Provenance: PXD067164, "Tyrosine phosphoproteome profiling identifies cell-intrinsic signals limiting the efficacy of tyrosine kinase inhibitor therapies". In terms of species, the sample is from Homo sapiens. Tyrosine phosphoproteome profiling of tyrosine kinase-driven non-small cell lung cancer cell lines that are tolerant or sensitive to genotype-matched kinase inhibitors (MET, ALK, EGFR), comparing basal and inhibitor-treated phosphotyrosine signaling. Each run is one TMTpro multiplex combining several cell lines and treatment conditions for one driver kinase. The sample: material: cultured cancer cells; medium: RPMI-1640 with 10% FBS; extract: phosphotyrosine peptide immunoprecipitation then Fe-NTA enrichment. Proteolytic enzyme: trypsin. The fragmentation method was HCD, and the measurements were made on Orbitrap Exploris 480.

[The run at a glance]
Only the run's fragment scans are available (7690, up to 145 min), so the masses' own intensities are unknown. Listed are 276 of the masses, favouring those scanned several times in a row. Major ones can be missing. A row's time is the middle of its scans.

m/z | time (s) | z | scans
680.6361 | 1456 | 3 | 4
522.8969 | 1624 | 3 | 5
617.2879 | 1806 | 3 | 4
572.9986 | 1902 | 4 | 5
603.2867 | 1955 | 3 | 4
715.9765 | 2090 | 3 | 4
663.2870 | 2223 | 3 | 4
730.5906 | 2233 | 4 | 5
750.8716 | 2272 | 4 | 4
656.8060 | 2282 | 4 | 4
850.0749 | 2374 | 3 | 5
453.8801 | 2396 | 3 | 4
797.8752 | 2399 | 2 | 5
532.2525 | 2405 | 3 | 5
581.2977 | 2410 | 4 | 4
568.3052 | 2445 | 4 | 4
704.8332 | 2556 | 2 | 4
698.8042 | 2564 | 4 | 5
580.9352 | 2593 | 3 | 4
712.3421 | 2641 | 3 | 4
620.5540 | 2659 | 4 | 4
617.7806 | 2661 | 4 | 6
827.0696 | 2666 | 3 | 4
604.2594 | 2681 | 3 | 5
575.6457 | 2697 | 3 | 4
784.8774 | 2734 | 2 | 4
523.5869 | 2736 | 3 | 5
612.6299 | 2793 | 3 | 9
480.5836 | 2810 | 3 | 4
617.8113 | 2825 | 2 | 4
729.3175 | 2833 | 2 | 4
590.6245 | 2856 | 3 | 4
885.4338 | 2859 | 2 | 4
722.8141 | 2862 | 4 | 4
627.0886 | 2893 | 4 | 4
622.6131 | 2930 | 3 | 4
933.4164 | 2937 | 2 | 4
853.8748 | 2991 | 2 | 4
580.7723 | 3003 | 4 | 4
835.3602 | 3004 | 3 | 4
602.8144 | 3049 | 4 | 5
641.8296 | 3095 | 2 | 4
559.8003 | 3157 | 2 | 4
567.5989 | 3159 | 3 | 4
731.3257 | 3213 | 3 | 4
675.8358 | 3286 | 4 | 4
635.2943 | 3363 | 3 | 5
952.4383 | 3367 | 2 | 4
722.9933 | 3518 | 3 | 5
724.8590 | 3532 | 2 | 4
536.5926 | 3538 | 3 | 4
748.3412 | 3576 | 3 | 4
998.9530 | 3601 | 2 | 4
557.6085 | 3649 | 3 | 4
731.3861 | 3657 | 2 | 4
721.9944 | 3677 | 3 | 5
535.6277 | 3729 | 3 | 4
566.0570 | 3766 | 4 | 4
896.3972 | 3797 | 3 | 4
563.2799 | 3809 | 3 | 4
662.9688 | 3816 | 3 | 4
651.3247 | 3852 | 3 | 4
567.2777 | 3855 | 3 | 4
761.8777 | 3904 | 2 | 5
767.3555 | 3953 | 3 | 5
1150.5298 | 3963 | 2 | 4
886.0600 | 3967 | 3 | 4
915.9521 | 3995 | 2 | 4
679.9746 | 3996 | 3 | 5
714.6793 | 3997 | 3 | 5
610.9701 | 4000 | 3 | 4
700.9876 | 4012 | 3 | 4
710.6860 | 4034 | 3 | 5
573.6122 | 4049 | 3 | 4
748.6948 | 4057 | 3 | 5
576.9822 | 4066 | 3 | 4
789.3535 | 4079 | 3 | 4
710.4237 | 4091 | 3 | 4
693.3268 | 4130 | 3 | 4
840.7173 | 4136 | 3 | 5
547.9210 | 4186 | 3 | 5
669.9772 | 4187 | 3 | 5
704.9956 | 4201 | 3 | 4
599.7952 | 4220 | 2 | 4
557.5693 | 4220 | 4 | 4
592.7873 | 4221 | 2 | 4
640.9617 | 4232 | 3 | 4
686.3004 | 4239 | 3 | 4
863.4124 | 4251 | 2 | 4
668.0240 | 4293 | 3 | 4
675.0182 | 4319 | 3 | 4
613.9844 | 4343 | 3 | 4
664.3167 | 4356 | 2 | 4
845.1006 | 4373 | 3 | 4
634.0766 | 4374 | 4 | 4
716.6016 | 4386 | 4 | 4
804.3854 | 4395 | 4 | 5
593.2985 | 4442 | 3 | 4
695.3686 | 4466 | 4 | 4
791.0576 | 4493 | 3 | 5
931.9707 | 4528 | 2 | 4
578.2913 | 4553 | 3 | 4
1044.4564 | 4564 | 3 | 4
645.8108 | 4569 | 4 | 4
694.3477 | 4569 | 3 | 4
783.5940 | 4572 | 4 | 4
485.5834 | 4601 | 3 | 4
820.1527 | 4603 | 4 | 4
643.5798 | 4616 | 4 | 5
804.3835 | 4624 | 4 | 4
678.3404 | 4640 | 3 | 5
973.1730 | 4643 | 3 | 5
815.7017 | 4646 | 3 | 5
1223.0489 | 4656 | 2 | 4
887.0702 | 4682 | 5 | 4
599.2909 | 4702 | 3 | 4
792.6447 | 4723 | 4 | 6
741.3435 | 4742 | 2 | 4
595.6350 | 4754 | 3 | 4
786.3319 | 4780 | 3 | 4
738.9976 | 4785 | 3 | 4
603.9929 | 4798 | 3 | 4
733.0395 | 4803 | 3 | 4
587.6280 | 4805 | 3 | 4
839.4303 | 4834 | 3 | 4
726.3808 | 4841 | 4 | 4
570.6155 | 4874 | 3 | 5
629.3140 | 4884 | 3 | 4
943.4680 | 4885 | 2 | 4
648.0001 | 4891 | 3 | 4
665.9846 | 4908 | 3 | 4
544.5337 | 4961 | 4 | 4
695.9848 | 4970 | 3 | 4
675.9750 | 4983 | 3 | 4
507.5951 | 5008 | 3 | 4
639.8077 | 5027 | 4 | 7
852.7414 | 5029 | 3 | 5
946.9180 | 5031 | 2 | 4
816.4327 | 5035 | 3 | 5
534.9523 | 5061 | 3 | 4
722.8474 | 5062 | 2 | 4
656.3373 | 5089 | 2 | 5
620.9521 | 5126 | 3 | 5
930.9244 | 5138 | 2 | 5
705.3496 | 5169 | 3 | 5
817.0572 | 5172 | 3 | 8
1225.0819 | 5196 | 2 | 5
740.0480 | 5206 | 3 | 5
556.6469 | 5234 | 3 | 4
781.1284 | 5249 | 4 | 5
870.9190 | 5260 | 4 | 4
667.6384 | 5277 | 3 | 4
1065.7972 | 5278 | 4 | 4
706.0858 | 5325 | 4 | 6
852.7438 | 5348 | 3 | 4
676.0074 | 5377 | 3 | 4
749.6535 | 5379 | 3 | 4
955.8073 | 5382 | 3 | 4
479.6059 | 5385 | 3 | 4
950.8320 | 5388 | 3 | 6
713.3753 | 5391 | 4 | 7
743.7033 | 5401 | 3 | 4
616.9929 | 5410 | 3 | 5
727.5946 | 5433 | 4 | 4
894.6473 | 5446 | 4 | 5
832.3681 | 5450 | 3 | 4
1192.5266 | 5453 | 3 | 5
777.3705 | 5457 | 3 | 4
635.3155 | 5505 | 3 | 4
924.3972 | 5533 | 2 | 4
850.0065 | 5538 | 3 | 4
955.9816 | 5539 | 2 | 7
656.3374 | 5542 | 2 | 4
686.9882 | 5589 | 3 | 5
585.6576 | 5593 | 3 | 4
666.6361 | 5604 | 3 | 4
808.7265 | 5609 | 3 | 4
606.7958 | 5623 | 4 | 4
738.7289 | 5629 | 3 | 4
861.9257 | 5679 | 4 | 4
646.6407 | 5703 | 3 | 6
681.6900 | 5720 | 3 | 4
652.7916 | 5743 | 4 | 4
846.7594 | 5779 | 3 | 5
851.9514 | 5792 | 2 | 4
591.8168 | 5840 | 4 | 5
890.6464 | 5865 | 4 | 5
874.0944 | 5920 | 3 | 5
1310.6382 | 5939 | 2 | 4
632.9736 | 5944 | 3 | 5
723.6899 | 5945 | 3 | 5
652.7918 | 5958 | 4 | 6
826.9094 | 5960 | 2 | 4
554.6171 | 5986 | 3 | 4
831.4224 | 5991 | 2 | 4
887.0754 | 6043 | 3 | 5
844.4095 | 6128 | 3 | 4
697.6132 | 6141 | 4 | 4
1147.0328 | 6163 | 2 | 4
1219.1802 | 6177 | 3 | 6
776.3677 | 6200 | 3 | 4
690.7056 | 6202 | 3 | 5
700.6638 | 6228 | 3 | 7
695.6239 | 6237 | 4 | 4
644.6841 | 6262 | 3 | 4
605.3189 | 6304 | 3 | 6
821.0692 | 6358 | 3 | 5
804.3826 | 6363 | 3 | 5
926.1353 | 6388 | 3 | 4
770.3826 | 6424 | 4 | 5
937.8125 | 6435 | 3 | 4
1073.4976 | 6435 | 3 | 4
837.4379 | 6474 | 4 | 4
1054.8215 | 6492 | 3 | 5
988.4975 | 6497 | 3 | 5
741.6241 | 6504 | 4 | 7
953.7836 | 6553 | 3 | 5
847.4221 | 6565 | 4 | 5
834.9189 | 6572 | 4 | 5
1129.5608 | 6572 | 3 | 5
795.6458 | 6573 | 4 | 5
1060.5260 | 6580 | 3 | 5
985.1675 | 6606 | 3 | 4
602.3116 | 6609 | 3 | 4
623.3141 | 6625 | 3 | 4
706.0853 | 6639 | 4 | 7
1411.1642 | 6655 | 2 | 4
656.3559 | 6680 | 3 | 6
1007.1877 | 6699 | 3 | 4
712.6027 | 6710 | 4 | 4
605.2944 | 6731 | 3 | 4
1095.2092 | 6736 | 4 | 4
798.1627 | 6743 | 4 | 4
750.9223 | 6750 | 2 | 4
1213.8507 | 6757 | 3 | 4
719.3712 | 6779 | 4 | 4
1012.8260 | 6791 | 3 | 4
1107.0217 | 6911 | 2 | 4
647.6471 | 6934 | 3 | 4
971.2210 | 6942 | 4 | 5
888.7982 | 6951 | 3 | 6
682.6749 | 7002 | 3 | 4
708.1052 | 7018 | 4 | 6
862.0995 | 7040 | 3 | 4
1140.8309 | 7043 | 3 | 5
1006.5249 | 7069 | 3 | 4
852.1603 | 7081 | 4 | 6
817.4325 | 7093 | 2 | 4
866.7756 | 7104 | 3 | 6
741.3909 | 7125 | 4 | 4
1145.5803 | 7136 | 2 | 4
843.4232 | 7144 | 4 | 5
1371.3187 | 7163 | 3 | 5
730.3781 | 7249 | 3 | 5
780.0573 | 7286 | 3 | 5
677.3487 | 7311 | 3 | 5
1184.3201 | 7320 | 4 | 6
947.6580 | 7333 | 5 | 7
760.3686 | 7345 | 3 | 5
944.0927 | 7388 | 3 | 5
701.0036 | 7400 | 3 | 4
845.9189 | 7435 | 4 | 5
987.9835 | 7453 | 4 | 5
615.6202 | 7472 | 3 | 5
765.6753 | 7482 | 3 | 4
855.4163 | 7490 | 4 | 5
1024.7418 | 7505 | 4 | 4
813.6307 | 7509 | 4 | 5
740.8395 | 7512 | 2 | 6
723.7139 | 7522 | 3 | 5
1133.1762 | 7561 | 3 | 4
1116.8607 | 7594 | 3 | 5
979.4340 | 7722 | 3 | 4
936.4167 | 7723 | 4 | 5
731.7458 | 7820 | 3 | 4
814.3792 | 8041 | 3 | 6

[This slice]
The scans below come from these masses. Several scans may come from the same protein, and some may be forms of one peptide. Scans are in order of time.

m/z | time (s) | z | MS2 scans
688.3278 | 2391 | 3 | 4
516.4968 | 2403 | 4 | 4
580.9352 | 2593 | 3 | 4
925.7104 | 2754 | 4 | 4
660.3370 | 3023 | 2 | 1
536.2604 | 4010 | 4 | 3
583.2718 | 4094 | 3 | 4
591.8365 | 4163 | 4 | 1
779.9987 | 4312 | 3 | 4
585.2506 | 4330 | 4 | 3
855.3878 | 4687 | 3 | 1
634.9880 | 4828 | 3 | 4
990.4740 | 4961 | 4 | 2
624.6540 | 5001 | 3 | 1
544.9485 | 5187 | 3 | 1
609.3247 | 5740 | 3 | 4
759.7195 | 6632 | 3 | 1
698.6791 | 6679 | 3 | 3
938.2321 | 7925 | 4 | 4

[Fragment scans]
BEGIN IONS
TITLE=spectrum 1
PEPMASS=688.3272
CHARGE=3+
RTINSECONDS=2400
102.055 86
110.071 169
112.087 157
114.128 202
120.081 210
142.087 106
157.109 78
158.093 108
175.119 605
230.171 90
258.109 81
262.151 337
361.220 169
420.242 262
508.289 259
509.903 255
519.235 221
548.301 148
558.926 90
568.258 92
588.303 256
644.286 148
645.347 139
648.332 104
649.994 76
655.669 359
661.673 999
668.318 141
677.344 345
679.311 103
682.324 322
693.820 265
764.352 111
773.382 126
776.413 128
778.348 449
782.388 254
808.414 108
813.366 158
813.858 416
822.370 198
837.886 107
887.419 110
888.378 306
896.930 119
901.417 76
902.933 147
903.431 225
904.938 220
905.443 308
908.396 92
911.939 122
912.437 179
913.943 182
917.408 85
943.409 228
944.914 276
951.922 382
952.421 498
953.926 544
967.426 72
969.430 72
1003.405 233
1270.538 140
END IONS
Fragment ions: 175.119 [y1]; 262.151 [y2]; 361.220 [y3]; 508.289 [y4]; 645.347 [y5]; 888.378 [y6]; 1003.405 [y7]; 644.286 [y10^2]; 693.820 [y11^2]; 822.370 [y13^2]; 420.242 [b1]; 548.301 [b2]; 677.344 [b3]; 776.413 [b4]; 588.303 [b8^2]; 778.348 [b10^2]; 901.417 [b12^2]; 157.109 [y1-18]; 158.093 [y1-17]; 1270.538 [y10-17]; 813.366 [y13-18^2]; 813.858 [y13-17^2]; 655.669 [parent-98^3]; 682.324 [parent-18^3]; 258.109 [int(QE)]; 102.055 [immonium E]; 110.071 [immonium H]; 112.087 [immonium R-17]; 120.081 [immonium F]
Rank 1: (tmtpro)-DQEVAGRDY(ph)HFVSR (confident, 99%)
Protein: Protein PALS1 (PALS1, Q8N3R9)

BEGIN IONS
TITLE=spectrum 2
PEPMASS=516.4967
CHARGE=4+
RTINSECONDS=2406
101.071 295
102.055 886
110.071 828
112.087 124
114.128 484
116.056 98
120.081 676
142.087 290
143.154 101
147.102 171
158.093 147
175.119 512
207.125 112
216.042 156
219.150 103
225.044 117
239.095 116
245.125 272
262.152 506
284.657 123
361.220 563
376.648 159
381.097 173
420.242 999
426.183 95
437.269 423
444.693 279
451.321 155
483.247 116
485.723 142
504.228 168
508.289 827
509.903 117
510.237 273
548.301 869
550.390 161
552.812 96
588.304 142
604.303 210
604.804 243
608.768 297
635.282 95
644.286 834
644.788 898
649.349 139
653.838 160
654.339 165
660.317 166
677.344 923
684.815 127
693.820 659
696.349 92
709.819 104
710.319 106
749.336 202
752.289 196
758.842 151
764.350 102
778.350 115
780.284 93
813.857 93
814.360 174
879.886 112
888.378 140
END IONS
The same neutral mass as scan 1, in a different charge state and at about the same time. The peaks in common include scan 1's b10^2, y1, y2, y3, y4, y6, y10^2 and y11^2.
Fragment ions: 175.119 [y1]; 262.152 [y2]; 361.220 [y3]; 508.289 [y4]; 888.378 [y6]; 444.693 [y6^2]; 608.768 [y9^2]; 644.286 [y10^2]; 693.820 [y11^2]; 420.242 [b1]; 548.301 [b2]; 677.344 [b3]; 588.304 [b8^2]; 709.819 [b9^2]; 778.350 [b10^2]; 158.093 [y1-17]; 245.125 [y2-17]; 635.282 [y10-18^2]; 684.815 [y11-18^2]; 749.336 [y12-18^2]; 813.857 [y13-17^2]; 660.317 [b3-17]; 649.349 [a3]; 381.097 [int(Y(ph)H)]; 101.071 [immonium Q]; 102.055 [immonium E]; 110.071 [immonium H]; 112.087 [immonium R-17]; 120.081 [immonium F]; 216.042 [immonium Y(ph)]; 644.788 [y10^2 isotope]; 710.319 [b9^2 isotope]; 814.360 [y13-17^2 isotope]
Rank 1: (tmtpro)-DQEVAGRDY(ph)HFVSR (confident, 99%)
Protein: Protein PALS1 (PALS1, Q8N3R9)

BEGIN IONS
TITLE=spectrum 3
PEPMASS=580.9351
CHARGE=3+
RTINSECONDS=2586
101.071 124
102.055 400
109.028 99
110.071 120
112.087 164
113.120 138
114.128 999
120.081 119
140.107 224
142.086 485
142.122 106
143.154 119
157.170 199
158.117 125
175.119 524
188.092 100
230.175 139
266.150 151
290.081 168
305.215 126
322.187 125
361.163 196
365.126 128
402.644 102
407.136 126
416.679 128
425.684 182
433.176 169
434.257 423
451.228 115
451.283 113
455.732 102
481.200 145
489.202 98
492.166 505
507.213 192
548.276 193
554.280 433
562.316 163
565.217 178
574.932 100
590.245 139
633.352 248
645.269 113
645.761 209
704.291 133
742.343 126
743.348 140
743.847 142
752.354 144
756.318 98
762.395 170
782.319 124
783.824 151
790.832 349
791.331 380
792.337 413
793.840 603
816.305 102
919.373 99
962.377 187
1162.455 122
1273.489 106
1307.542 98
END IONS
Fragment ions: 175.119 [y1]; 322.187 [y2]; 565.217 [y3]; 361.163 [y4^2]; 425.684 [y5^2]; 590.245 [y8^2]; 1307.542 [y9]; 434.257 [b1]; 562.316 [b2]; 633.352 [b3]; 762.395 [b4]; 704.291 [y4-17]; 416.679 [y5-18^2]; 962.377 [y6-17]; 481.200 [y6-18^2]; 1162.455 [y8-17]; 645.269 [y9-18^2]; 645.761 [y9-17^2]; 548.276 [parent-98^3]; 574.932 [parent-18^3]; 101.071 [immonium Q]; 102.055 [immonium E]; 112.087 [immonium R-17]; 120.081 [immonium F]; 305.215 [cleaved tag]
Rank 1: (tmtpro)-EQAEEERY(ph)FR (confident, 99%)
Protein: ATPase inhibitor, mitochondrial (ATP5IF1, Q9UII2)

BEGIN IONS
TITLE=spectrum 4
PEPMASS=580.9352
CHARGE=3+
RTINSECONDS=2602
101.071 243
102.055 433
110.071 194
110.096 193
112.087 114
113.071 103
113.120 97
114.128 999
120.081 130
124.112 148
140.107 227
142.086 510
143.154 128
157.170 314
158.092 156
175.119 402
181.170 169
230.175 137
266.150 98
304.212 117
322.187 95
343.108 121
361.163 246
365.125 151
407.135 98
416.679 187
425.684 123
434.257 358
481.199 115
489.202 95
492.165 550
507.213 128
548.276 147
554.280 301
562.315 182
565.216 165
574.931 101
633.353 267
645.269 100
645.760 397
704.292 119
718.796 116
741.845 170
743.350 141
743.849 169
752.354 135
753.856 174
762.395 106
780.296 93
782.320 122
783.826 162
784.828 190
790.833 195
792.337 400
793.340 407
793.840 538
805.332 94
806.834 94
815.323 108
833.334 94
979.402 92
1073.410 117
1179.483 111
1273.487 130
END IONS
The same precursor as scan 3 and at about the same time. Recurring here: that scan's b2, b3, b4, y1, y2, y3, y4^2 and y5^2.
Fragment ions: 175.119 [y1]; 322.187 [y2]; 565.216 [y3]; 361.163 [y4^2]; 425.684 [y5^2]; 979.402 [y6]; 1179.483 [y8]; 434.257 [b1]; 562.315 [b2]; 633.353 [b3]; 762.395 [b4]; 158.092 [y1-17]; 704.292 [y4-17]; 833.334 [y5-17]; 416.679 [y5-18^2]; 481.199 [y6-18^2]; 645.269 [y9-18^2]; 645.760 [y9-17^2]; 548.276 [parent-98^3]; 574.931 [parent-18^3]; 101.071 [immonium Q]; 102.055 [immonium E]; 112.087 [immonium R-17]; 120.081 [immonium F]
Rank 1: (tmtpro)-EQAEEERY(ph)FR (confident, 99%)
Protein: ATPase inhibitor, mitochondrial (ATP5IF1, Q9UII2)

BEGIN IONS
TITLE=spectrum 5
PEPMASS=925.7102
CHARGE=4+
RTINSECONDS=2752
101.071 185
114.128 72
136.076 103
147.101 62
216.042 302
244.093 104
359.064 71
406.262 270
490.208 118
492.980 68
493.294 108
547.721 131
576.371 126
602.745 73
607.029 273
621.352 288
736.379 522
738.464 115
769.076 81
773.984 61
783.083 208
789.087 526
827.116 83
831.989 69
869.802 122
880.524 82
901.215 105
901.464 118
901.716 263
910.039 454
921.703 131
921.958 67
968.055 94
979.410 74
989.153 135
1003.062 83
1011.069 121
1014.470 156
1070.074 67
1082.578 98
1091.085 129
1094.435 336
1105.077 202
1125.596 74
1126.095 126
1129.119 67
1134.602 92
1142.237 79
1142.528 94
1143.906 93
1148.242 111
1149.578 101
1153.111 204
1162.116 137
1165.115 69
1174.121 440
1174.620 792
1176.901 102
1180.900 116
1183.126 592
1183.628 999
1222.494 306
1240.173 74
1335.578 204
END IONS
Fragment ions: 576.371 [y7^2]; 738.464 [y10^2]; 773.984 [y11^2]; 910.039 [y14^2]; 607.029 [y14^3]; 1011.069 [y16^2]; 1091.085 [y17^2]; 1134.602 [y18^2]; 1183.126 [y19^2]; 789.087 [y19^3]; 406.262 [b1]; 493.294 [b2]; 621.352 [b3]; 736.379 [b4]; 979.410 [b5]; 1094.435 [b6]; 1222.494 [b7]; 1335.578 [b8]; 1082.578 [y17-17^2]; 1125.596 [y18-18^2]; 1126.095 [y18-17^2]; 1174.121 [y19-18^2]; 1174.620 [y19-17^2]; 901.215 [parent-98^4]; 244.093 [int(QD)]; 359.064 [int(DY(ph))]; 101.071 [immonium Q]; 136.076 [immonium Y]; 216.042 [immonium Y(ph)]; 901.464 [parent-98^4 isotope]; 901.716 [parent-98^4 2nd isotope]; 1183.628 [y19^2 isotope]
Rank 1: (tmtpro)-TSQDY(ph)DQLPSC(cam)SDGSQAPARPPK(tmtpro)PRPR (confident, 99%)
Protein: E3 ubiquitin-protein ligase CBL-B (CBLB, Q13191)

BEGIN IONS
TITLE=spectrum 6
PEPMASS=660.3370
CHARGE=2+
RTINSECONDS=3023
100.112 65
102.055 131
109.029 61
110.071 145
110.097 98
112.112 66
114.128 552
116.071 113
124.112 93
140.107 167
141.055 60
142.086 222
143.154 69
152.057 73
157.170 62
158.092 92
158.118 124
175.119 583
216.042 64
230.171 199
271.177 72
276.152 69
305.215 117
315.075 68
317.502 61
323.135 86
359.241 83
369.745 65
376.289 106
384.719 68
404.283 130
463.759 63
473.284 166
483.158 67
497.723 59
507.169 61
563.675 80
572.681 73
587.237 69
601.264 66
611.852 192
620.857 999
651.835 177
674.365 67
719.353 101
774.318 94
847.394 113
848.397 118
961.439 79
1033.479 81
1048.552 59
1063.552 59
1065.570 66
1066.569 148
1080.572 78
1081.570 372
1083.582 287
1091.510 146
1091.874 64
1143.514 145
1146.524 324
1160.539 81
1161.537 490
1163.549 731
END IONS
Fragment ions: 175.119 [y1]; 359.241 [y3]; 473.284 [y4]; 404.283 [b1]; 847.394 [b4]; 961.439 [b5]; 158.092 [y1-17]; 271.177 [y2-17]; 376.289 [a1]; 102.055 [immonium E]; 216.042 [immonium Y(ph)]; 305.215 [cleaved tag]; 848.397 [b4 isotope]
Rank 1: (tmtpro)-VY(ph)AENAIR (confident, 98%)
Protein: Charged multivesicular body protein 1a (CHMP1A, Q9HD42)

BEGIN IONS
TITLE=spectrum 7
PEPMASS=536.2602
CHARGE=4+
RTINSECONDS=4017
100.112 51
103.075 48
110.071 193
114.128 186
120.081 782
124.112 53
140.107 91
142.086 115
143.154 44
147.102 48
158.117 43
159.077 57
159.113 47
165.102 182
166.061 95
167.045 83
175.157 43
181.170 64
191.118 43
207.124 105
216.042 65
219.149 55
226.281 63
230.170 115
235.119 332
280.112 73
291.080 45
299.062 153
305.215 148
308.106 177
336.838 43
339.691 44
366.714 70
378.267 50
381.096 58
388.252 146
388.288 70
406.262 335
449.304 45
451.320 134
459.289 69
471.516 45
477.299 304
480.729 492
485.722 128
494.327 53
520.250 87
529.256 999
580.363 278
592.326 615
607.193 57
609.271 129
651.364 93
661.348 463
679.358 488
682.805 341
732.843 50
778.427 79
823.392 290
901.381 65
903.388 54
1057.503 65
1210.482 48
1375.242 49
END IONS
Fragment ions: 451.320 [y1]; 580.363 [y2]; 823.392 [y3]; 480.729 [y4^2]; 1057.503 [y5]; 529.256 [y5^2]; 609.271 [y6^2]; 682.805 [y7^2]; 406.262 [b1]; 477.299 [b2]; 592.326 [b3]; 679.358 [b4]; 778.427 [b5]; 520.250 [y5-18^2]; 459.289 [b2-18]; 661.348 [b4-18]; 378.267 [a1]; 449.304 [a2]; 651.364 [a4]; 207.124 [int(PH-28)]; 235.119 [int(PH)]; 280.112 [int(FC(cam)-28)]; 308.106 [int(FC(cam))]; 381.096 [int(HY(ph))]; 607.193 [int(PHY(ph)E)]; 110.071 [immonium H]; 120.081 [immonium F]; 216.042 [immonium Y(ph)]; 305.215 [cleaved tag]
Rank 1: (tmtpro)-TADSVFC(cam)PHY(ph)EK(tmtpro) (confident, 99%)
Protein: Ephrin-B2 (EFNB2, P52799)

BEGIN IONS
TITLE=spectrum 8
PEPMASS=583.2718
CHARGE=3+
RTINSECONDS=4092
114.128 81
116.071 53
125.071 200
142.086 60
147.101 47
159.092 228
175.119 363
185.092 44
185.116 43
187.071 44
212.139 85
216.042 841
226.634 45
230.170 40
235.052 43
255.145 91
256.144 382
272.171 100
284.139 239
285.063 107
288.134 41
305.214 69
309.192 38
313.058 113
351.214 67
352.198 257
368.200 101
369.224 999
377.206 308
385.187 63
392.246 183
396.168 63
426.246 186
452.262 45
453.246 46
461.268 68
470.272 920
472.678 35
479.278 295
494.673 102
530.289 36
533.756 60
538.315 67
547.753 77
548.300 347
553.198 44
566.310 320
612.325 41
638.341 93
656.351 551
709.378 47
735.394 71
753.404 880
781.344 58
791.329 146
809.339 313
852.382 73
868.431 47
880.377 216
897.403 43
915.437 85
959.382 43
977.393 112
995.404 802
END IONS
Fragment ions: 175.119 [y1]; 272.171 [y2]; 369.224 [y3]; 185.116 [y3^2]; 470.272 [y4]; 656.351 [y5]; 753.404 [y6]; 377.206 [y6^2]; 868.431 [y7]; 392.246 [b1]; 479.278 [b2]; 566.310 [b3]; 809.339 [b4]; 880.377 [b5]; 995.404 [b6]; 255.145 [y2-17]; 351.214 [y3-18]; 352.198 [y3-17]; 452.262 [y4-18]; 453.246 [y4-17]; 226.634 [y4-18^2]; 638.341 [y5-18]; 735.394 [y6-18]; 368.200 [y6-18^2]; 461.268 [b2-18]; 548.300 [b3-18]; 791.329 [b4-18]; 977.393 [b6-18]; 538.315 [a3]; 781.344 [a4]; 852.382 [a5]; 187.071 [int(AD)]; 256.144 [int(PW-28)]; 284.139 [int(PW)]; 288.134 [int(WT)]; 385.187 [int(PWT)]; 159.092 [immonium W]; 216.042 [immonium Y(ph)]; 305.214 [cleaved tag]
Rank 1: (tmtpro)-SSSY(ph)ADPWTPPR (confident, 99%)
Protein: Actin-binding LIM protein 3 (ABLIM3, O94929)

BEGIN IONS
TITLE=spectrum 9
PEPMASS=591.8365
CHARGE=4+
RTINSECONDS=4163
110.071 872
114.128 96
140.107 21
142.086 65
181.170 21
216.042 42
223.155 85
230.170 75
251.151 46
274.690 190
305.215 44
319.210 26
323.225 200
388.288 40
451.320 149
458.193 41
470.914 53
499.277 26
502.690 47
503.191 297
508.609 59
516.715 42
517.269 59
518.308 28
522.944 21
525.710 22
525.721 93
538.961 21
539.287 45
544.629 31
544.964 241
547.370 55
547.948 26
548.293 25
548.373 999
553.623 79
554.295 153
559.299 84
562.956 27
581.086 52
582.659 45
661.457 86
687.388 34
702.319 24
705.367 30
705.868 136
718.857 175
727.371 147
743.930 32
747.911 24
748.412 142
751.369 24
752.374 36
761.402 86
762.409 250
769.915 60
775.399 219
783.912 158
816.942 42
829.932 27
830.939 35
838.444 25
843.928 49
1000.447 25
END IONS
Fragment ions: 451.320 [y1]; 548.373 [y2]; 274.690 [y2^2]; 661.457 [y3]; 843.928 [b13-17^2]; 110.071 [immonium H]; 305.215 [cleaved tag]
Rank 1: (tmtpro)-IEGHQDAVT(ph)AALLIPK(tmtpro) (fairly confident, 90%)
Protein: WD repeat and FYVE domain-containing protein 1 (WDFY1, Q8IWB7)

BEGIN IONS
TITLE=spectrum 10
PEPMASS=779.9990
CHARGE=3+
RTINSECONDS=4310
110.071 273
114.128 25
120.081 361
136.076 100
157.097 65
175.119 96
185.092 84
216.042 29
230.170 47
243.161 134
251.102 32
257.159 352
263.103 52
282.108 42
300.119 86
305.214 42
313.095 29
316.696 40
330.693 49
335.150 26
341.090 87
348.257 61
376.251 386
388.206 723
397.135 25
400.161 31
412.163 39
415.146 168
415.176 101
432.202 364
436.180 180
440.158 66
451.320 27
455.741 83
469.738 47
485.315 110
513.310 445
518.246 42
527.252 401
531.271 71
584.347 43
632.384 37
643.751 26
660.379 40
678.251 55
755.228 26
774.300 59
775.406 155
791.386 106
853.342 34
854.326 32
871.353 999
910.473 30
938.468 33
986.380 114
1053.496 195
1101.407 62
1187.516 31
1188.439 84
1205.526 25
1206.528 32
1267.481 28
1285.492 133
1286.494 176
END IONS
Fragment ions: 175.119 [y1]; 335.150 [y2]; 432.202 [y3]; 531.271 [y4]; 774.300 [y5]; 871.353 [y6]; 436.180 [y6^2]; 986.380 [y7]; 1101.407 [y8]; 1188.439 [y9]; 1285.492 [y10]; 376.251 [b1]; 513.310 [b2]; 257.159 [b2^2]; 660.379 [b3]; 330.693 [b3^2]; 775.406 [b4]; 388.206 [b4^2]; 938.468 [b5]; 469.738 [b5^2]; 1053.496 [b6]; 527.252 [b6^2]; 415.176 [y3-17]; 854.326 [y6-17]; 1267.481 [y10-18]; 518.246 [b6-18^2]; 348.257 [a1]; 485.315 [a2]; 632.384 [a3]; 910.473 [a5]; 157.097 [int(PS-28)]; 185.092 [int(PS)]; 263.103 [int(FD)]; 282.108 [int(DPS-18)]; 300.119 [int(DPS)]; 313.095 [int(PY(ph)-28)]; 341.090 [int(PY(ph))]; 400.161 [int(HFD)]; 415.146 [int(DPSD)]; 440.158 [int(PY(ph)V)]; 755.228 [int(PSDDPY(ph))]; 110.071 [immonium H]; 120.081 [immonium F]; 136.076 [immonium Y]; 216.042 [immonium Y(ph)]; 305.214 [cleaved tag]; 1286.494 [y10 isotope]
Rank 1: (tmtpro)-AHFDYDPSDDPY(ph)VPC(cam)R (confident, 99%)
Protein: Protein PALS1 (PALS1, Q8N3R9)

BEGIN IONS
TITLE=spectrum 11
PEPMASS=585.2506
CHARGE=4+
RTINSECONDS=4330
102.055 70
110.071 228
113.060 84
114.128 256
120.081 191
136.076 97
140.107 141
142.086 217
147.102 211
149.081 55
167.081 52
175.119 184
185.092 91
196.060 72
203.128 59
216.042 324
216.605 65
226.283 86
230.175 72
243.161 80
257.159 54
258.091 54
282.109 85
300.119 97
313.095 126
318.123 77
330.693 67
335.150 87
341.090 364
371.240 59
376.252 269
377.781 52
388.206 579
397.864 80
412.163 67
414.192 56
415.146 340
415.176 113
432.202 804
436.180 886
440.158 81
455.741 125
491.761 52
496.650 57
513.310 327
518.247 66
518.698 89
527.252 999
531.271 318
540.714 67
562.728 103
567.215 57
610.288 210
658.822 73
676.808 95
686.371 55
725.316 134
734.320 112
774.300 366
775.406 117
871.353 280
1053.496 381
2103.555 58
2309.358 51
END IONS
Same neutral mass as scan 10, at another charge and at about the same time. Recurring here: scan 10's b6^2, y1, y2, y3, y4, y5, y6 and y6^2.
Fragment ions: 175.119 [y1]; 335.150 [y2]; 432.202 [y3]; 216.605 [y3^2]; 531.271 [y4]; 774.300 [y5]; 871.353 [y6]; 436.180 [y6^2]; 376.252 [b1]; 513.310 [b2]; 257.159 [b2^2]; 330.693 [b3^2]; 775.406 [b4]; 388.206 [b4^2]; 1053.496 [b6]; 527.252 [b6^2]; 676.808 [b9^2]; 734.320 [b10^2]; 318.123 [y2-17]; 414.192 [y3-18]; 415.176 [y3-17]; 518.247 [b6-18^2]; 610.288 [b8-18^2]; 725.316 [b10-18^2]; 167.081 [int(PS-18)]; 185.092 [int(PS)]; 258.091 [int(PC(cam))]; 282.109 [int(DPS-18)]; 300.119 [int(DPS)]; 313.095 [int(PY(ph)-28)]; 341.090 [int(PY(ph))]; 415.146 [int(DPSD)]; 440.158 [int(PY(ph)V)]; 110.071 [immonium H]; 120.081 [immonium F]; 136.076 [immonium Y]; 216.042 [immonium Y(ph)]
Rank 1: (tmtpro)-AHFDYDPSDDPY(ph)VPC(cam)R (confident, 99%)
Protein: Protein PALS1 (PALS1, Q8N3R9)

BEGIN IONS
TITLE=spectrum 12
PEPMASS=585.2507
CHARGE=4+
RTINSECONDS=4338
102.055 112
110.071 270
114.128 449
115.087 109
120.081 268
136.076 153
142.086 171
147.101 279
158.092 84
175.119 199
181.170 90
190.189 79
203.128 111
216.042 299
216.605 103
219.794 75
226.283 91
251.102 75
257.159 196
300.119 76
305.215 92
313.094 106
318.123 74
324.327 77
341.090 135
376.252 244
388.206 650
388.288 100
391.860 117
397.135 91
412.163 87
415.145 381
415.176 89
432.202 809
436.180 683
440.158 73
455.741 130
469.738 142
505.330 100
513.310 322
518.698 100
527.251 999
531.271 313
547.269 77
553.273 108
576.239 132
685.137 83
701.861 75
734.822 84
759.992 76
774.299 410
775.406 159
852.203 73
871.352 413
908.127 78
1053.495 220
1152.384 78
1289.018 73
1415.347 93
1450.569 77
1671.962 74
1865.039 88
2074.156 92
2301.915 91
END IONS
The same precursor as scan 11 and at about the same time. Recurring here: scan 11's b6^2, y1, y3, y3^2, y4, y5, y6 and y6^2.
Fragment ions: 175.119 [y1]; 432.202 [y3]; 216.605 [y3^2]; 531.271 [y4]; 774.299 [y5]; 871.352 [y6]; 436.180 [y6^2]; 376.252 [b1]; 513.310 [b2]; 257.159 [b2^2]; 775.406 [b4]; 388.206 [b4^2]; 469.738 [b5^2]; 1053.495 [b6]; 527.251 [b6^2]; 158.092 [y1-17]; 318.123 [y2-17]; 415.176 [y3-17]; 300.119 [int(DPS)]; 313.094 [int(PY(ph)-28)]; 341.090 [int(PY(ph))]; 415.145 [int(DPSD)]; 440.158 [int(PY(ph)V)]; 110.071 [immonium H]; 120.081 [immonium F]; 136.076 [immonium Y]; 216.042 [immonium Y(ph)]; 305.215 [cleaved tag]
Rank 1: (tmtpro)-AHFDYDPSDDPY(ph)VPC(cam)R (confident, 99%)
Protein: Protein PALS1 (PALS1, Q8N3R9)

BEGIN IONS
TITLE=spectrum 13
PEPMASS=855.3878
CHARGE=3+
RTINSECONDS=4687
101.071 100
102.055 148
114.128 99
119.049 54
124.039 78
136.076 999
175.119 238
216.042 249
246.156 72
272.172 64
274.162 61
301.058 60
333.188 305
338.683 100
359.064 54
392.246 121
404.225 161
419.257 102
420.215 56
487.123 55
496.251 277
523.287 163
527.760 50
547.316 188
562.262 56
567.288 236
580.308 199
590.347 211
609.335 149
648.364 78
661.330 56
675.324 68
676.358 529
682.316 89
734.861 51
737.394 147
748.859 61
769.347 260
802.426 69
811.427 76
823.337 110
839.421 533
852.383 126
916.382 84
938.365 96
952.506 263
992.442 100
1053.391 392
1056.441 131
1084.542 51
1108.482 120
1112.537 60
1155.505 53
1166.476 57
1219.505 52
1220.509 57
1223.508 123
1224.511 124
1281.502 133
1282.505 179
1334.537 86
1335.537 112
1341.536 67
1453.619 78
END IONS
Fragment ions: 175.119 [y1]; 333.188 [y3]; 496.251 [y4]; 609.335 [y5]; 737.394 [y6]; 1108.482 [y8]; 1223.508 [y9]; 419.257 [b1]; 547.316 [b2]; 676.358 [b3]; 839.421 [b4]; 952.506 [b5]; 1112.537 [b6]; 1334.537 [y10-17]; 648.364 [a3]; 811.427 [a4]; 1084.542 [a6]; 359.064 [int(DY(ph))]; 487.123 [int(QDY(ph))]; 101.071 [immonium Q]; 102.055 [immonium E]; 136.076 [immonium Y]; 216.042 [immonium Y(ph)]; 1224.511 [y9 isotope]; 1335.537 [y10-17 isotope]
Rank 1: (tmtpro)-NQEYIC(cam)TQDY(ph)QQLYGTR (confident, 99%)
Protein: Actin-binding LIM protein 3 (ABLIM3, O94929)

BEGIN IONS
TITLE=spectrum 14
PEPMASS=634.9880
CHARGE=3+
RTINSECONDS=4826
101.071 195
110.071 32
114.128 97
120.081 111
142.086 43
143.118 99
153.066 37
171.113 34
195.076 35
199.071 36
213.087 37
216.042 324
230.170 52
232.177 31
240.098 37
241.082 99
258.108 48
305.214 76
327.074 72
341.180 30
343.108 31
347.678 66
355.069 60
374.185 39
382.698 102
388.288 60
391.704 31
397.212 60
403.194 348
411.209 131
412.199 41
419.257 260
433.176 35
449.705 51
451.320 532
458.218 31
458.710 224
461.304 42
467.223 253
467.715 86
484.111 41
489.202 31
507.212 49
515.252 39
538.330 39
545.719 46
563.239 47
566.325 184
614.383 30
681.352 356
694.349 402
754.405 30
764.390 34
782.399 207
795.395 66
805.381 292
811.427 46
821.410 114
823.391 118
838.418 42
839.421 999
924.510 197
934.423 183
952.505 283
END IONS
Fragment ions: 451.320 [y1]; 694.349 [y2]; 347.678 [y2^2]; 823.391 [y3]; 412.199 [y3^2]; 419.257 [b1]; 566.325 [b2]; 681.352 [b3]; 782.399 [b4]; 839.421 [b5]; 952.505 [b6]; 805.381 [y3-18]; 403.194 [y3-18^2]; 934.423 [y4-17]; 467.223 [y4-18^2]; 467.715 [y4-17^2]; 764.390 [b4-18]; 821.410 [b5-18]; 538.330 [a2]; 754.405 [a4]; 811.427 [a5]; 924.510 [a6]; 143.118 [int(GL-28)]; 171.113 [int(GL)]; 240.098 [int(QE-18)]; 258.108 [int(QE)]; 101.071 [immonium Q]; 120.081 [immonium F]; 216.042 [immonium Y(ph)]; 305.214 [cleaved tag]
Rank 1: (tmtpro)-NFDTGLQEY(ph)K(tmtpro) (confident, 99%)
Protein: Occludin (OCLN, Q16625)

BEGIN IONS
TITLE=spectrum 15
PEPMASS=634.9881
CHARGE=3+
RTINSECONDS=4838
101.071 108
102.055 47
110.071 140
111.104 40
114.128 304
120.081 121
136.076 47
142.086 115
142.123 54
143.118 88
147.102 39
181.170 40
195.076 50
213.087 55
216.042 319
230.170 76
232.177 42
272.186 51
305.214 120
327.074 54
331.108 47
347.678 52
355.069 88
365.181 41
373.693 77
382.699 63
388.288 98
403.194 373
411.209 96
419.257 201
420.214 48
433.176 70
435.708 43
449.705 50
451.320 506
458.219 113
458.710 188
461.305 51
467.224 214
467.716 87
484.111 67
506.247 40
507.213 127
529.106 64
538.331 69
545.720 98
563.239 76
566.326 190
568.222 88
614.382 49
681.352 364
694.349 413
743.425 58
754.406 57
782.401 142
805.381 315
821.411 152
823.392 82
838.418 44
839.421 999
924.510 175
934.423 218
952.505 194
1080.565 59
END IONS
The same precursor as scan 14 and at about the same time. Shared peaks include scan 14's b3, b4, b5, b6, y1, y2, y2^2 and y3.
Fragment ions: 451.320 [y1]; 694.349 [y2]; 347.678 [y2^2]; 823.392 [y3]; 419.257 [b1]; 566.326 [b2]; 681.352 [b3]; 782.401 [b4]; 839.421 [b5]; 952.505 [b6]; 1080.565 [b7]; 805.381 [y3-18]; 403.194 [y3-18^2]; 934.423 [y4-17]; 467.224 [y4-18^2]; 467.716 [y4-17^2]; 821.411 [b5-18]; 538.331 [a2]; 754.406 [a4]; 924.510 [a6]; 101.071 [immonium Q]; 102.055 [immonium E]; 120.081 [immonium F]; 136.076 [immonium Y]; 216.042 [immonium Y(ph)]; 305.214 [cleaved tag]
Rank 1: (tmtpro)-NFDTGLQEY(ph)K(tmtpro) (confident, 99%)
Protein: Occludin (OCLN, Q16625)

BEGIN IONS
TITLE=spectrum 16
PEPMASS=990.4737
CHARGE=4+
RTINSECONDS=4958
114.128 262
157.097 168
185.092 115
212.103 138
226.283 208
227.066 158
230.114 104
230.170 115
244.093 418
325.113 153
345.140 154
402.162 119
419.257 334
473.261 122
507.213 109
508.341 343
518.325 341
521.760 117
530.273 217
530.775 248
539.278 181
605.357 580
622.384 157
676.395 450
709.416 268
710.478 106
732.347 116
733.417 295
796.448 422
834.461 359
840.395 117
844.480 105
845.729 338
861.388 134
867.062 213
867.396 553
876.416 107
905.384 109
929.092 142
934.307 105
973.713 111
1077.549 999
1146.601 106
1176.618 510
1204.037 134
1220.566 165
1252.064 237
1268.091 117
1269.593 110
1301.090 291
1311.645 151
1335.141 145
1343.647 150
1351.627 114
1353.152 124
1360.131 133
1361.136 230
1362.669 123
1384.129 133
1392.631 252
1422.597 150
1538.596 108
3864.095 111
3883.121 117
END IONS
Fragment ions: 508.341 [y2]; 622.384 [y3]; 709.416 [y4]; 796.448 [y5]; 867.062 [y20^3]; 419.257 [b1]; 518.325 [b2]; 605.357 [b3]; 676.395 [b4]; 733.417 [b5]; 834.461 [b6]; 1077.549 [b8]; 1176.618 [b9]; 1343.647 [y10-98]; 212.103 [int(AGT-18)]; 230.114 [int(AGT)]; 345.140 [int(TQD)]; 402.162 [int(GTQD)]; 867.396 [y20^3 isotope]
Rank 1: (tmtpro)-NVSAGTQDVPSPPSDYVERVDS(ph)PM(ox)AYSSNGK(tmtpro) (doubtful, 35%); else (tmtpro)-NVSAGTQDVPSPPSDYVERVDSPM(ox)AY(ph)SSNGK(tmtpro) (doubtful, 15%); else (tmtpro)-NVSAGTQDVPSPPSDY(ph)VERVDSPM(ox)AYSSNGK(tmtpro) (doubtful, 15%); else (tmtpro)-NVSAGTQDVPS(ph)PPSDYVERVDSPM(ox)AYSSNGK(tmtpro) (doubtful, 15%); else other (doubtful, 20%)
Protein: Occludin (OCLN, Q16625), if the peptide is right

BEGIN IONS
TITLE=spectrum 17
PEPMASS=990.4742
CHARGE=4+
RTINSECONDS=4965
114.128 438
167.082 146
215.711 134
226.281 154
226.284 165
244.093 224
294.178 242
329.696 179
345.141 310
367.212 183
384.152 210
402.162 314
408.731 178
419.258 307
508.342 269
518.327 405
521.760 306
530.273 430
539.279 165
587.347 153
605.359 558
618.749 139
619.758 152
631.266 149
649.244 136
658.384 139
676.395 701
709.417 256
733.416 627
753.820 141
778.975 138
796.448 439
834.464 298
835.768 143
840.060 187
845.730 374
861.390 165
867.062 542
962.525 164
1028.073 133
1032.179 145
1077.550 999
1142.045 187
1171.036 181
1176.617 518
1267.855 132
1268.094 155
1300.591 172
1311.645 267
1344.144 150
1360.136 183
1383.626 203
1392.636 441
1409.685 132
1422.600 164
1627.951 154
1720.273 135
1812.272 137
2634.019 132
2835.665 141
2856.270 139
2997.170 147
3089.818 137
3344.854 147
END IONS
Fragment ions: 508.342 [y2]; 709.417 [y4]; 796.448 [y5]; 867.062 [y20^3]; 419.258 [b1]; 518.327 [b2]; 605.359 [b3]; 676.395 [b4]; 733.416 [b5]; 834.464 [b6]; 962.525 [b7]; 1077.550 [b8]; 1176.617 [b9]; 1383.626 [y22-17^2]; 587.347 [b3-18]; 658.384 [b4-18]; 244.093 [int(QD)]; 345.141 [int(TQD)]; 402.162 [int(GTQD)]
Rank 1: (tmtpro)-NVSAGTQDVPSPPSDYVERVDSPM(ox)AY(ph)SSNGK(tmtpro) (doubtful, 25%); else (tmtpro)-NVSAGTQDVPSPPSDY(ph)VERVDSPM(ox)AYSSNGK(tmtpro) (doubtful, 20%); else (tmtpro)-NVSAGTQDVPSPPSDYVERVDS(ph)PM(ox)AYSSNGK(tmtpro) (doubtful, 20%); else (tmtpro)-NVSAGTQDVPS(ph)PPSDYVERVDSPM(ox)AYSSNGK(tmtpro) (doubtful, 15%); else other (doubtful, 20%)
Protein: Occludin (OCLN, Q16625)

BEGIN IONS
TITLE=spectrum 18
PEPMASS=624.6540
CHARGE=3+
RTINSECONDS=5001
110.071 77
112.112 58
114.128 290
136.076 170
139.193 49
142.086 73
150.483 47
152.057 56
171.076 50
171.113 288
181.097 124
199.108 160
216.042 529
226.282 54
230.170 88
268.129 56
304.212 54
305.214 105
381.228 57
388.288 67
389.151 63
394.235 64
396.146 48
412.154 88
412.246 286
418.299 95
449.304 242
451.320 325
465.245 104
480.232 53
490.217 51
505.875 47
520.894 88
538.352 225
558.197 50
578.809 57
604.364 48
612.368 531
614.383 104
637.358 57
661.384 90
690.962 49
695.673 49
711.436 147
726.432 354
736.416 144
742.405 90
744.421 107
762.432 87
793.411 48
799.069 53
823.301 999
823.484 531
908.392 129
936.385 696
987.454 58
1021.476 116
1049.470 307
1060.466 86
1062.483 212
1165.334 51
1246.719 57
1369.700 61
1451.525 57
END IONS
Fragment ions: 451.320 [y1]; 538.352 [y2]; 726.432 [y4]; 823.484 [y5]; 412.246 [y5^2]; 465.245 [b1]; 823.301 [b3]; 936.385 [b4]; 1049.470 [b5]; 908.392 [a4]; 1021.476 [a5]; 171.113 [int(PT-28)]; 181.097 [int(PT-18)]; 199.108 [int(PT)]; 136.076 [immonium Y]; 216.042 [immonium Y(ph)]; 305.214 [cleaved tag]
Rank 1: (tmtpro)-C(cam)Y(ph)DLIPTSSK(tmtpro) (confident, 99%)
Protein: 5'-AMP-activated protein kinase subunit gamma-1 (PRKAG1, P54619)

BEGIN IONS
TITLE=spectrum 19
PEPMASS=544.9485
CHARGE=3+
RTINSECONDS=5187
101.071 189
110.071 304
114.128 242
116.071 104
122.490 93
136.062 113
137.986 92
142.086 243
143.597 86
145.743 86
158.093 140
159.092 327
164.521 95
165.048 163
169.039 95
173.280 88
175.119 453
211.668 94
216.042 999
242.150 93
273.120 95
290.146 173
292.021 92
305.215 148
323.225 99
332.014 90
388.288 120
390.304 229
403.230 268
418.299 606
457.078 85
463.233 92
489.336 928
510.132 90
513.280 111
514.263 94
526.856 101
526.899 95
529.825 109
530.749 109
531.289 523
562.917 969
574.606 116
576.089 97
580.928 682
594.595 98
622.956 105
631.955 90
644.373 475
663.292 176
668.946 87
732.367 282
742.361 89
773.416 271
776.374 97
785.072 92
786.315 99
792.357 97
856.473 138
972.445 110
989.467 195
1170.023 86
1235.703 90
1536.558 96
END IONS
Fragment ions: 175.119 [y1]; 290.146 [y2]; 403.230 [y3]; 531.289 [y4]; 644.373 [y5]; 773.416 [y6]; 418.299 [b1]; 489.336 [b2]; 732.367 [b3]; 989.467 [b5]; 158.093 [y1-17]; 273.120 [y2-17]; 513.280 [y4-18]; 514.263 [y4-17]; 972.445 [b5-17]; 390.304 [a1]; 101.071 [immonium Q]; 216.042 [immonium Y(ph)]; 305.215 [cleaved tag]
Rank 1: (tmtpro)-LAY(ph)QELQIDR (confident, 99%)
Protein: ADP-ribosylation factor GTPase-activating protein 2 (ARFGAP2, Q8N6H7)

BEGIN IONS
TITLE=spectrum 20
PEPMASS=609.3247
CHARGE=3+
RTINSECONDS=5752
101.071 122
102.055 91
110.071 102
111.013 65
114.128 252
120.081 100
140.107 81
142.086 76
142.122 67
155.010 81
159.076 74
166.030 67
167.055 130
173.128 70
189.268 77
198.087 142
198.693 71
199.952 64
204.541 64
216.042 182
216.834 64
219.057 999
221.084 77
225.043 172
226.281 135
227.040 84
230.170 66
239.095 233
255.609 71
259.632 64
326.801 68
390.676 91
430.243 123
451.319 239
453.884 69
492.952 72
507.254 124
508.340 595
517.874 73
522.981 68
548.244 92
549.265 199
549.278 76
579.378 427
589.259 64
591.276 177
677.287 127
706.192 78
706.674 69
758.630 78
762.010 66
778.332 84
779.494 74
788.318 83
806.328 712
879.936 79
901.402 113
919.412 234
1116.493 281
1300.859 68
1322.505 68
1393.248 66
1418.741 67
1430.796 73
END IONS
Fragment ions: 451.319 [y1]; 508.340 [y2]; 579.378 [y3]; 779.494 [y5]; 548.244 [b1]; 677.287 [b2]; 806.328 [b3]; 919.412 [b4]; 788.318 [b3-18]; 901.402 [b4-18]; 1116.493 [b6-18]; 778.332 [a3]; 101.071 [immonium Q]; 102.055 [immonium E]; 216.042 [immonium Y(ph)]
Rank 1: (tmtpro)-Y(ph)EELQSLAGK(tmtpro) (fairly confident, 90%)
Protein: Keratin, type II cytoskeletal 8 (KRT8, P05787) (or a close relative)

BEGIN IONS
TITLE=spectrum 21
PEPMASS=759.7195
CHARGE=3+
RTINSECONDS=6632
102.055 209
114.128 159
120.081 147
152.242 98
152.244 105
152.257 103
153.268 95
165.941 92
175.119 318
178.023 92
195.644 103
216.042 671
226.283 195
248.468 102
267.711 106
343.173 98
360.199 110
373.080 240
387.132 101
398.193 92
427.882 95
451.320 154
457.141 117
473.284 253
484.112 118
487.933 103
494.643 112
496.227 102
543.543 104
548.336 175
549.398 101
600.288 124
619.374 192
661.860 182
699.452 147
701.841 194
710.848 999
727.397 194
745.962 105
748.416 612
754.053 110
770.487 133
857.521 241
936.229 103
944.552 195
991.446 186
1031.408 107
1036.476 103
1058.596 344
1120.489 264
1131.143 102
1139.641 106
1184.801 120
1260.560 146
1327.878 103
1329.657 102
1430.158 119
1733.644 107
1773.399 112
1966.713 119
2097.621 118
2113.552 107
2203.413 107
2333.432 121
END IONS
Fragment ions: 175.119 [y1]; 360.199 [y3]; 473.284 [y4]; 699.452 [y6]; 770.487 [y7]; 857.521 [y8]; 944.552 [y9]; 1058.596 [y10]; 548.336 [b3]; 619.374 [b4]; 748.416 [b5]; 991.446 [b6]; 1120.489 [b7]; 343.173 [y3-17]; 102.055 [immonium E]; 216.042 [immonium Y(ph)]
Rank 1: (tmtpro)-GVSAEY(ph)EVNSSALLLQGR (confident, 99%)
Protein: Protein Shroom3 (SHROOM3, Q8TF72)

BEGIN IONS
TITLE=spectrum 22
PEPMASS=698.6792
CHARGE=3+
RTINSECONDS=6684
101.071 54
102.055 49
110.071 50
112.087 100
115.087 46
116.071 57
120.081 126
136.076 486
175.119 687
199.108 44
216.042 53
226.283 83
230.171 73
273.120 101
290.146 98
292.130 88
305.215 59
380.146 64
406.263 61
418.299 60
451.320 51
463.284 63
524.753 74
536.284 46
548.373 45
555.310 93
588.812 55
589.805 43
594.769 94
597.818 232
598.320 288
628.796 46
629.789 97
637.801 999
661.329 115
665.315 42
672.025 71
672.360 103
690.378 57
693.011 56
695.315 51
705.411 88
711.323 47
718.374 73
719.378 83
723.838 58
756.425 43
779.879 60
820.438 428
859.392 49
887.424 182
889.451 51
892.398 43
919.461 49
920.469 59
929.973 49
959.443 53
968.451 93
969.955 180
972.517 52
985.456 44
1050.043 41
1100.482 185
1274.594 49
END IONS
Fragment ions: 175.119 [y1]; 290.146 [y2]; 536.284 [y4]; 892.398 [y6]; 524.753 [y7^2]; 1274.594 [y9]; 637.801 [y9^2]; 695.315 [y10^2]; 406.263 [b1]; 463.284 [b2]; 705.411 [b4]; 820.438 [b5]; 779.879 [b10^2]; 273.120 [y2-17]; 628.796 [y9-18^2]; 548.373 [a3]; 693.011 [parent-17^3]; 102.055 [immonium E]; 112.087 [immonium R-17]; 120.081 [immonium F]; 136.076 [immonium Y]; 216.042 [immonium Y(ph)]; 305.215 [cleaved tag]
Rank 1: (tmtpro)-TGLEDPERY(ph)LFVDR (confident, 99%)
Protein: Myosin-10 (MYH10, P35580)

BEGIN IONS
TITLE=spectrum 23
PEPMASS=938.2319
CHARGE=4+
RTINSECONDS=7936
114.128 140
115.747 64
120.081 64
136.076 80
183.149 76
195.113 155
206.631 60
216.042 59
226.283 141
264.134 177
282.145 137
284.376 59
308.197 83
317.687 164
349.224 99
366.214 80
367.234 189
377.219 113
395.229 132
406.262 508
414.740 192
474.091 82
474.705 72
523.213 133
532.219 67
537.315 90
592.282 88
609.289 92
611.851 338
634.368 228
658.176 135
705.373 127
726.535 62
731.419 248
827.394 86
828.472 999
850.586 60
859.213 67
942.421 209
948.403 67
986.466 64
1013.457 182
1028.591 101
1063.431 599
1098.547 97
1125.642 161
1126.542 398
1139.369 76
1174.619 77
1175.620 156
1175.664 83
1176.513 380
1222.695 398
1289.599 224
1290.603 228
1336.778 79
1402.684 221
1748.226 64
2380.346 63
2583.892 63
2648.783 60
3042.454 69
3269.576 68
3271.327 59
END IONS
Fragment ions: 537.315 [y5]; 634.368 [y6]; 317.687 [y6^2]; 731.419 [y7]; 366.214 [y7^2]; 828.472 [y8]; 414.740 [y8^2]; 1028.591 [y10]; 1125.642 [y11]; 1222.695 [y12]; 611.851 [y12^2]; 1174.619 [y23^2]; 406.262 [b1]; 705.373 [b4]; 948.403 [b5]; 1063.431 [b6]; 1176.513 [b7]; 1289.599 [b8]; 1402.684 [b9]; 195.113 [int(PP)]; 264.134 [int(PPS-18)]; 282.145 [int(PPS)]; 308.197 [int(IPP)]; 395.229 [int(LPPS)]; 474.091 [int(DY(ph)D)]; 609.289 [int(PPLGED)]; 658.176 [int(PSDY(ph)D)]; 120.081 [immonium F]; 136.076 [immonium Y]; 216.042 [immonium Y(ph)]; 1290.603 [b8 isotope]
Rank 1: (tmtpro)-TPSDY(ph)DLLIPPLGEDAFDALPPSLPPPPPPAR (fairly confident, 90%)
Protein: E3 ubiquitin-protein ligase CBL-B (CBLB, Q13191)

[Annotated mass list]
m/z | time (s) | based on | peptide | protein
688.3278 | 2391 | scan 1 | (tmtpro)-DQEVAGRDY(ph)HFVSR | PALS1
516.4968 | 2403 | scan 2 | (tmtpro)-DQEVAGRDY(ph)HFVSR | PALS1
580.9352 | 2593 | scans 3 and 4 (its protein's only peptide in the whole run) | (tmtpro)-EQAEEERY(ph)FR | ATP5IF1 (rests on one peptide)
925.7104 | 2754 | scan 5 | (tmtpro)-TSQDY(ph)DQLPSC(cam)SDGSQAPARPPK(tmtpro)PRPR | CBLB
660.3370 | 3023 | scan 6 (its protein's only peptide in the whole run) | (tmtpro)-VY(ph)AENAIR | CHMP1A (rests on one peptide)
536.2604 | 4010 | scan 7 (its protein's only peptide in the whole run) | (tmtpro)-TADSVFC(cam)PHY(ph)EK(tmtpro) | EFNB2 (rests on one peptide)
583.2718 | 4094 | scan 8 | (tmtpro)-SSSY(ph)ADPWTPPR | ABLIM3
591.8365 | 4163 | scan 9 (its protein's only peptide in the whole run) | (tmtpro)-IEGHQDAVT(ph)AALLIPK(tmtpro) | WDFY1 (rests on one peptide)
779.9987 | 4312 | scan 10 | (tmtpro)-AHFDYDPSDDPY(ph)VPC(cam)R | PALS1
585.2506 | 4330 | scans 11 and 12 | (tmtpro)-AHFDYDPSDDPY(ph)VPC(cam)R | PALS1
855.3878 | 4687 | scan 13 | (tmtpro)-NQEYIC(cam)TQDY(ph)QQLYGTR | ABLIM3
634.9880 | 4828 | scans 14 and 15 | (tmtpro)-NFDTGLQEY(ph)K(tmtpro) | OCLN
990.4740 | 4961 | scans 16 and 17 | (tmtpro)-NVSAGTQDVPSPPSDYVERVDS(ph)PM(ox)AYSSNGK(tmtpro) (only a guess) | OCLN, if the peptide is right
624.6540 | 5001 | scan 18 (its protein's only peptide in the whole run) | (tmtpro)-C(cam)Y(ph)DLIPTSSK(tmtpro) | PRKAG1 (rests on one peptide)
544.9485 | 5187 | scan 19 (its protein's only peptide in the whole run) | (tmtpro)-LAY(ph)QELQIDR | ARFGAP2 (rests on one peptide)
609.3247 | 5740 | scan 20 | (tmtpro)-Y(ph)EELQSLAGK(tmtpro) | KRT8 (or a close relative)
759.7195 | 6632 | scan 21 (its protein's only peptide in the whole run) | (tmtpro)-GVSAEY(ph)EVNSSALLLQGR | SHROOM3 (rests on one peptide)
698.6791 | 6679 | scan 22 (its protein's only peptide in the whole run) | (tmtpro)-TGLEDPERY(ph)LFVDR | MYH10 (rests on one peptide)
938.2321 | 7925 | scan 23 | (tmtpro)-TPSDY(ph)DLLIPPLGEDAFDALPPSLPPPPPPAR | CBLB

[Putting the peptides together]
- Scans 1, 2, 10, 11 and 12: 2 peptides of Protein PALS1 (PALS1, Q8N3R9). These scans cover residues 352-367 and 520-533 of its 675 residues.
- Scans 5 and 23: 2 peptides of E3 ubiquitin-protein ligase CBL-B (CBLB, Q13191). These scans cover residues 798-829 and 885-911 of its 982 residues.
- Scans 8 and 13: 2 peptides of Actin-binding LIM protein 3 (ABLIM3, O94929). These scans cover residues 65-81 and 535-546 of its 683 residues.
- Scans 14, 15 and 17: 2 peptides of Occludin (OCLN, Q16625). These scans cover residues 300-330 and 435-444 of its 522 residues. Scan 16 may belong here too.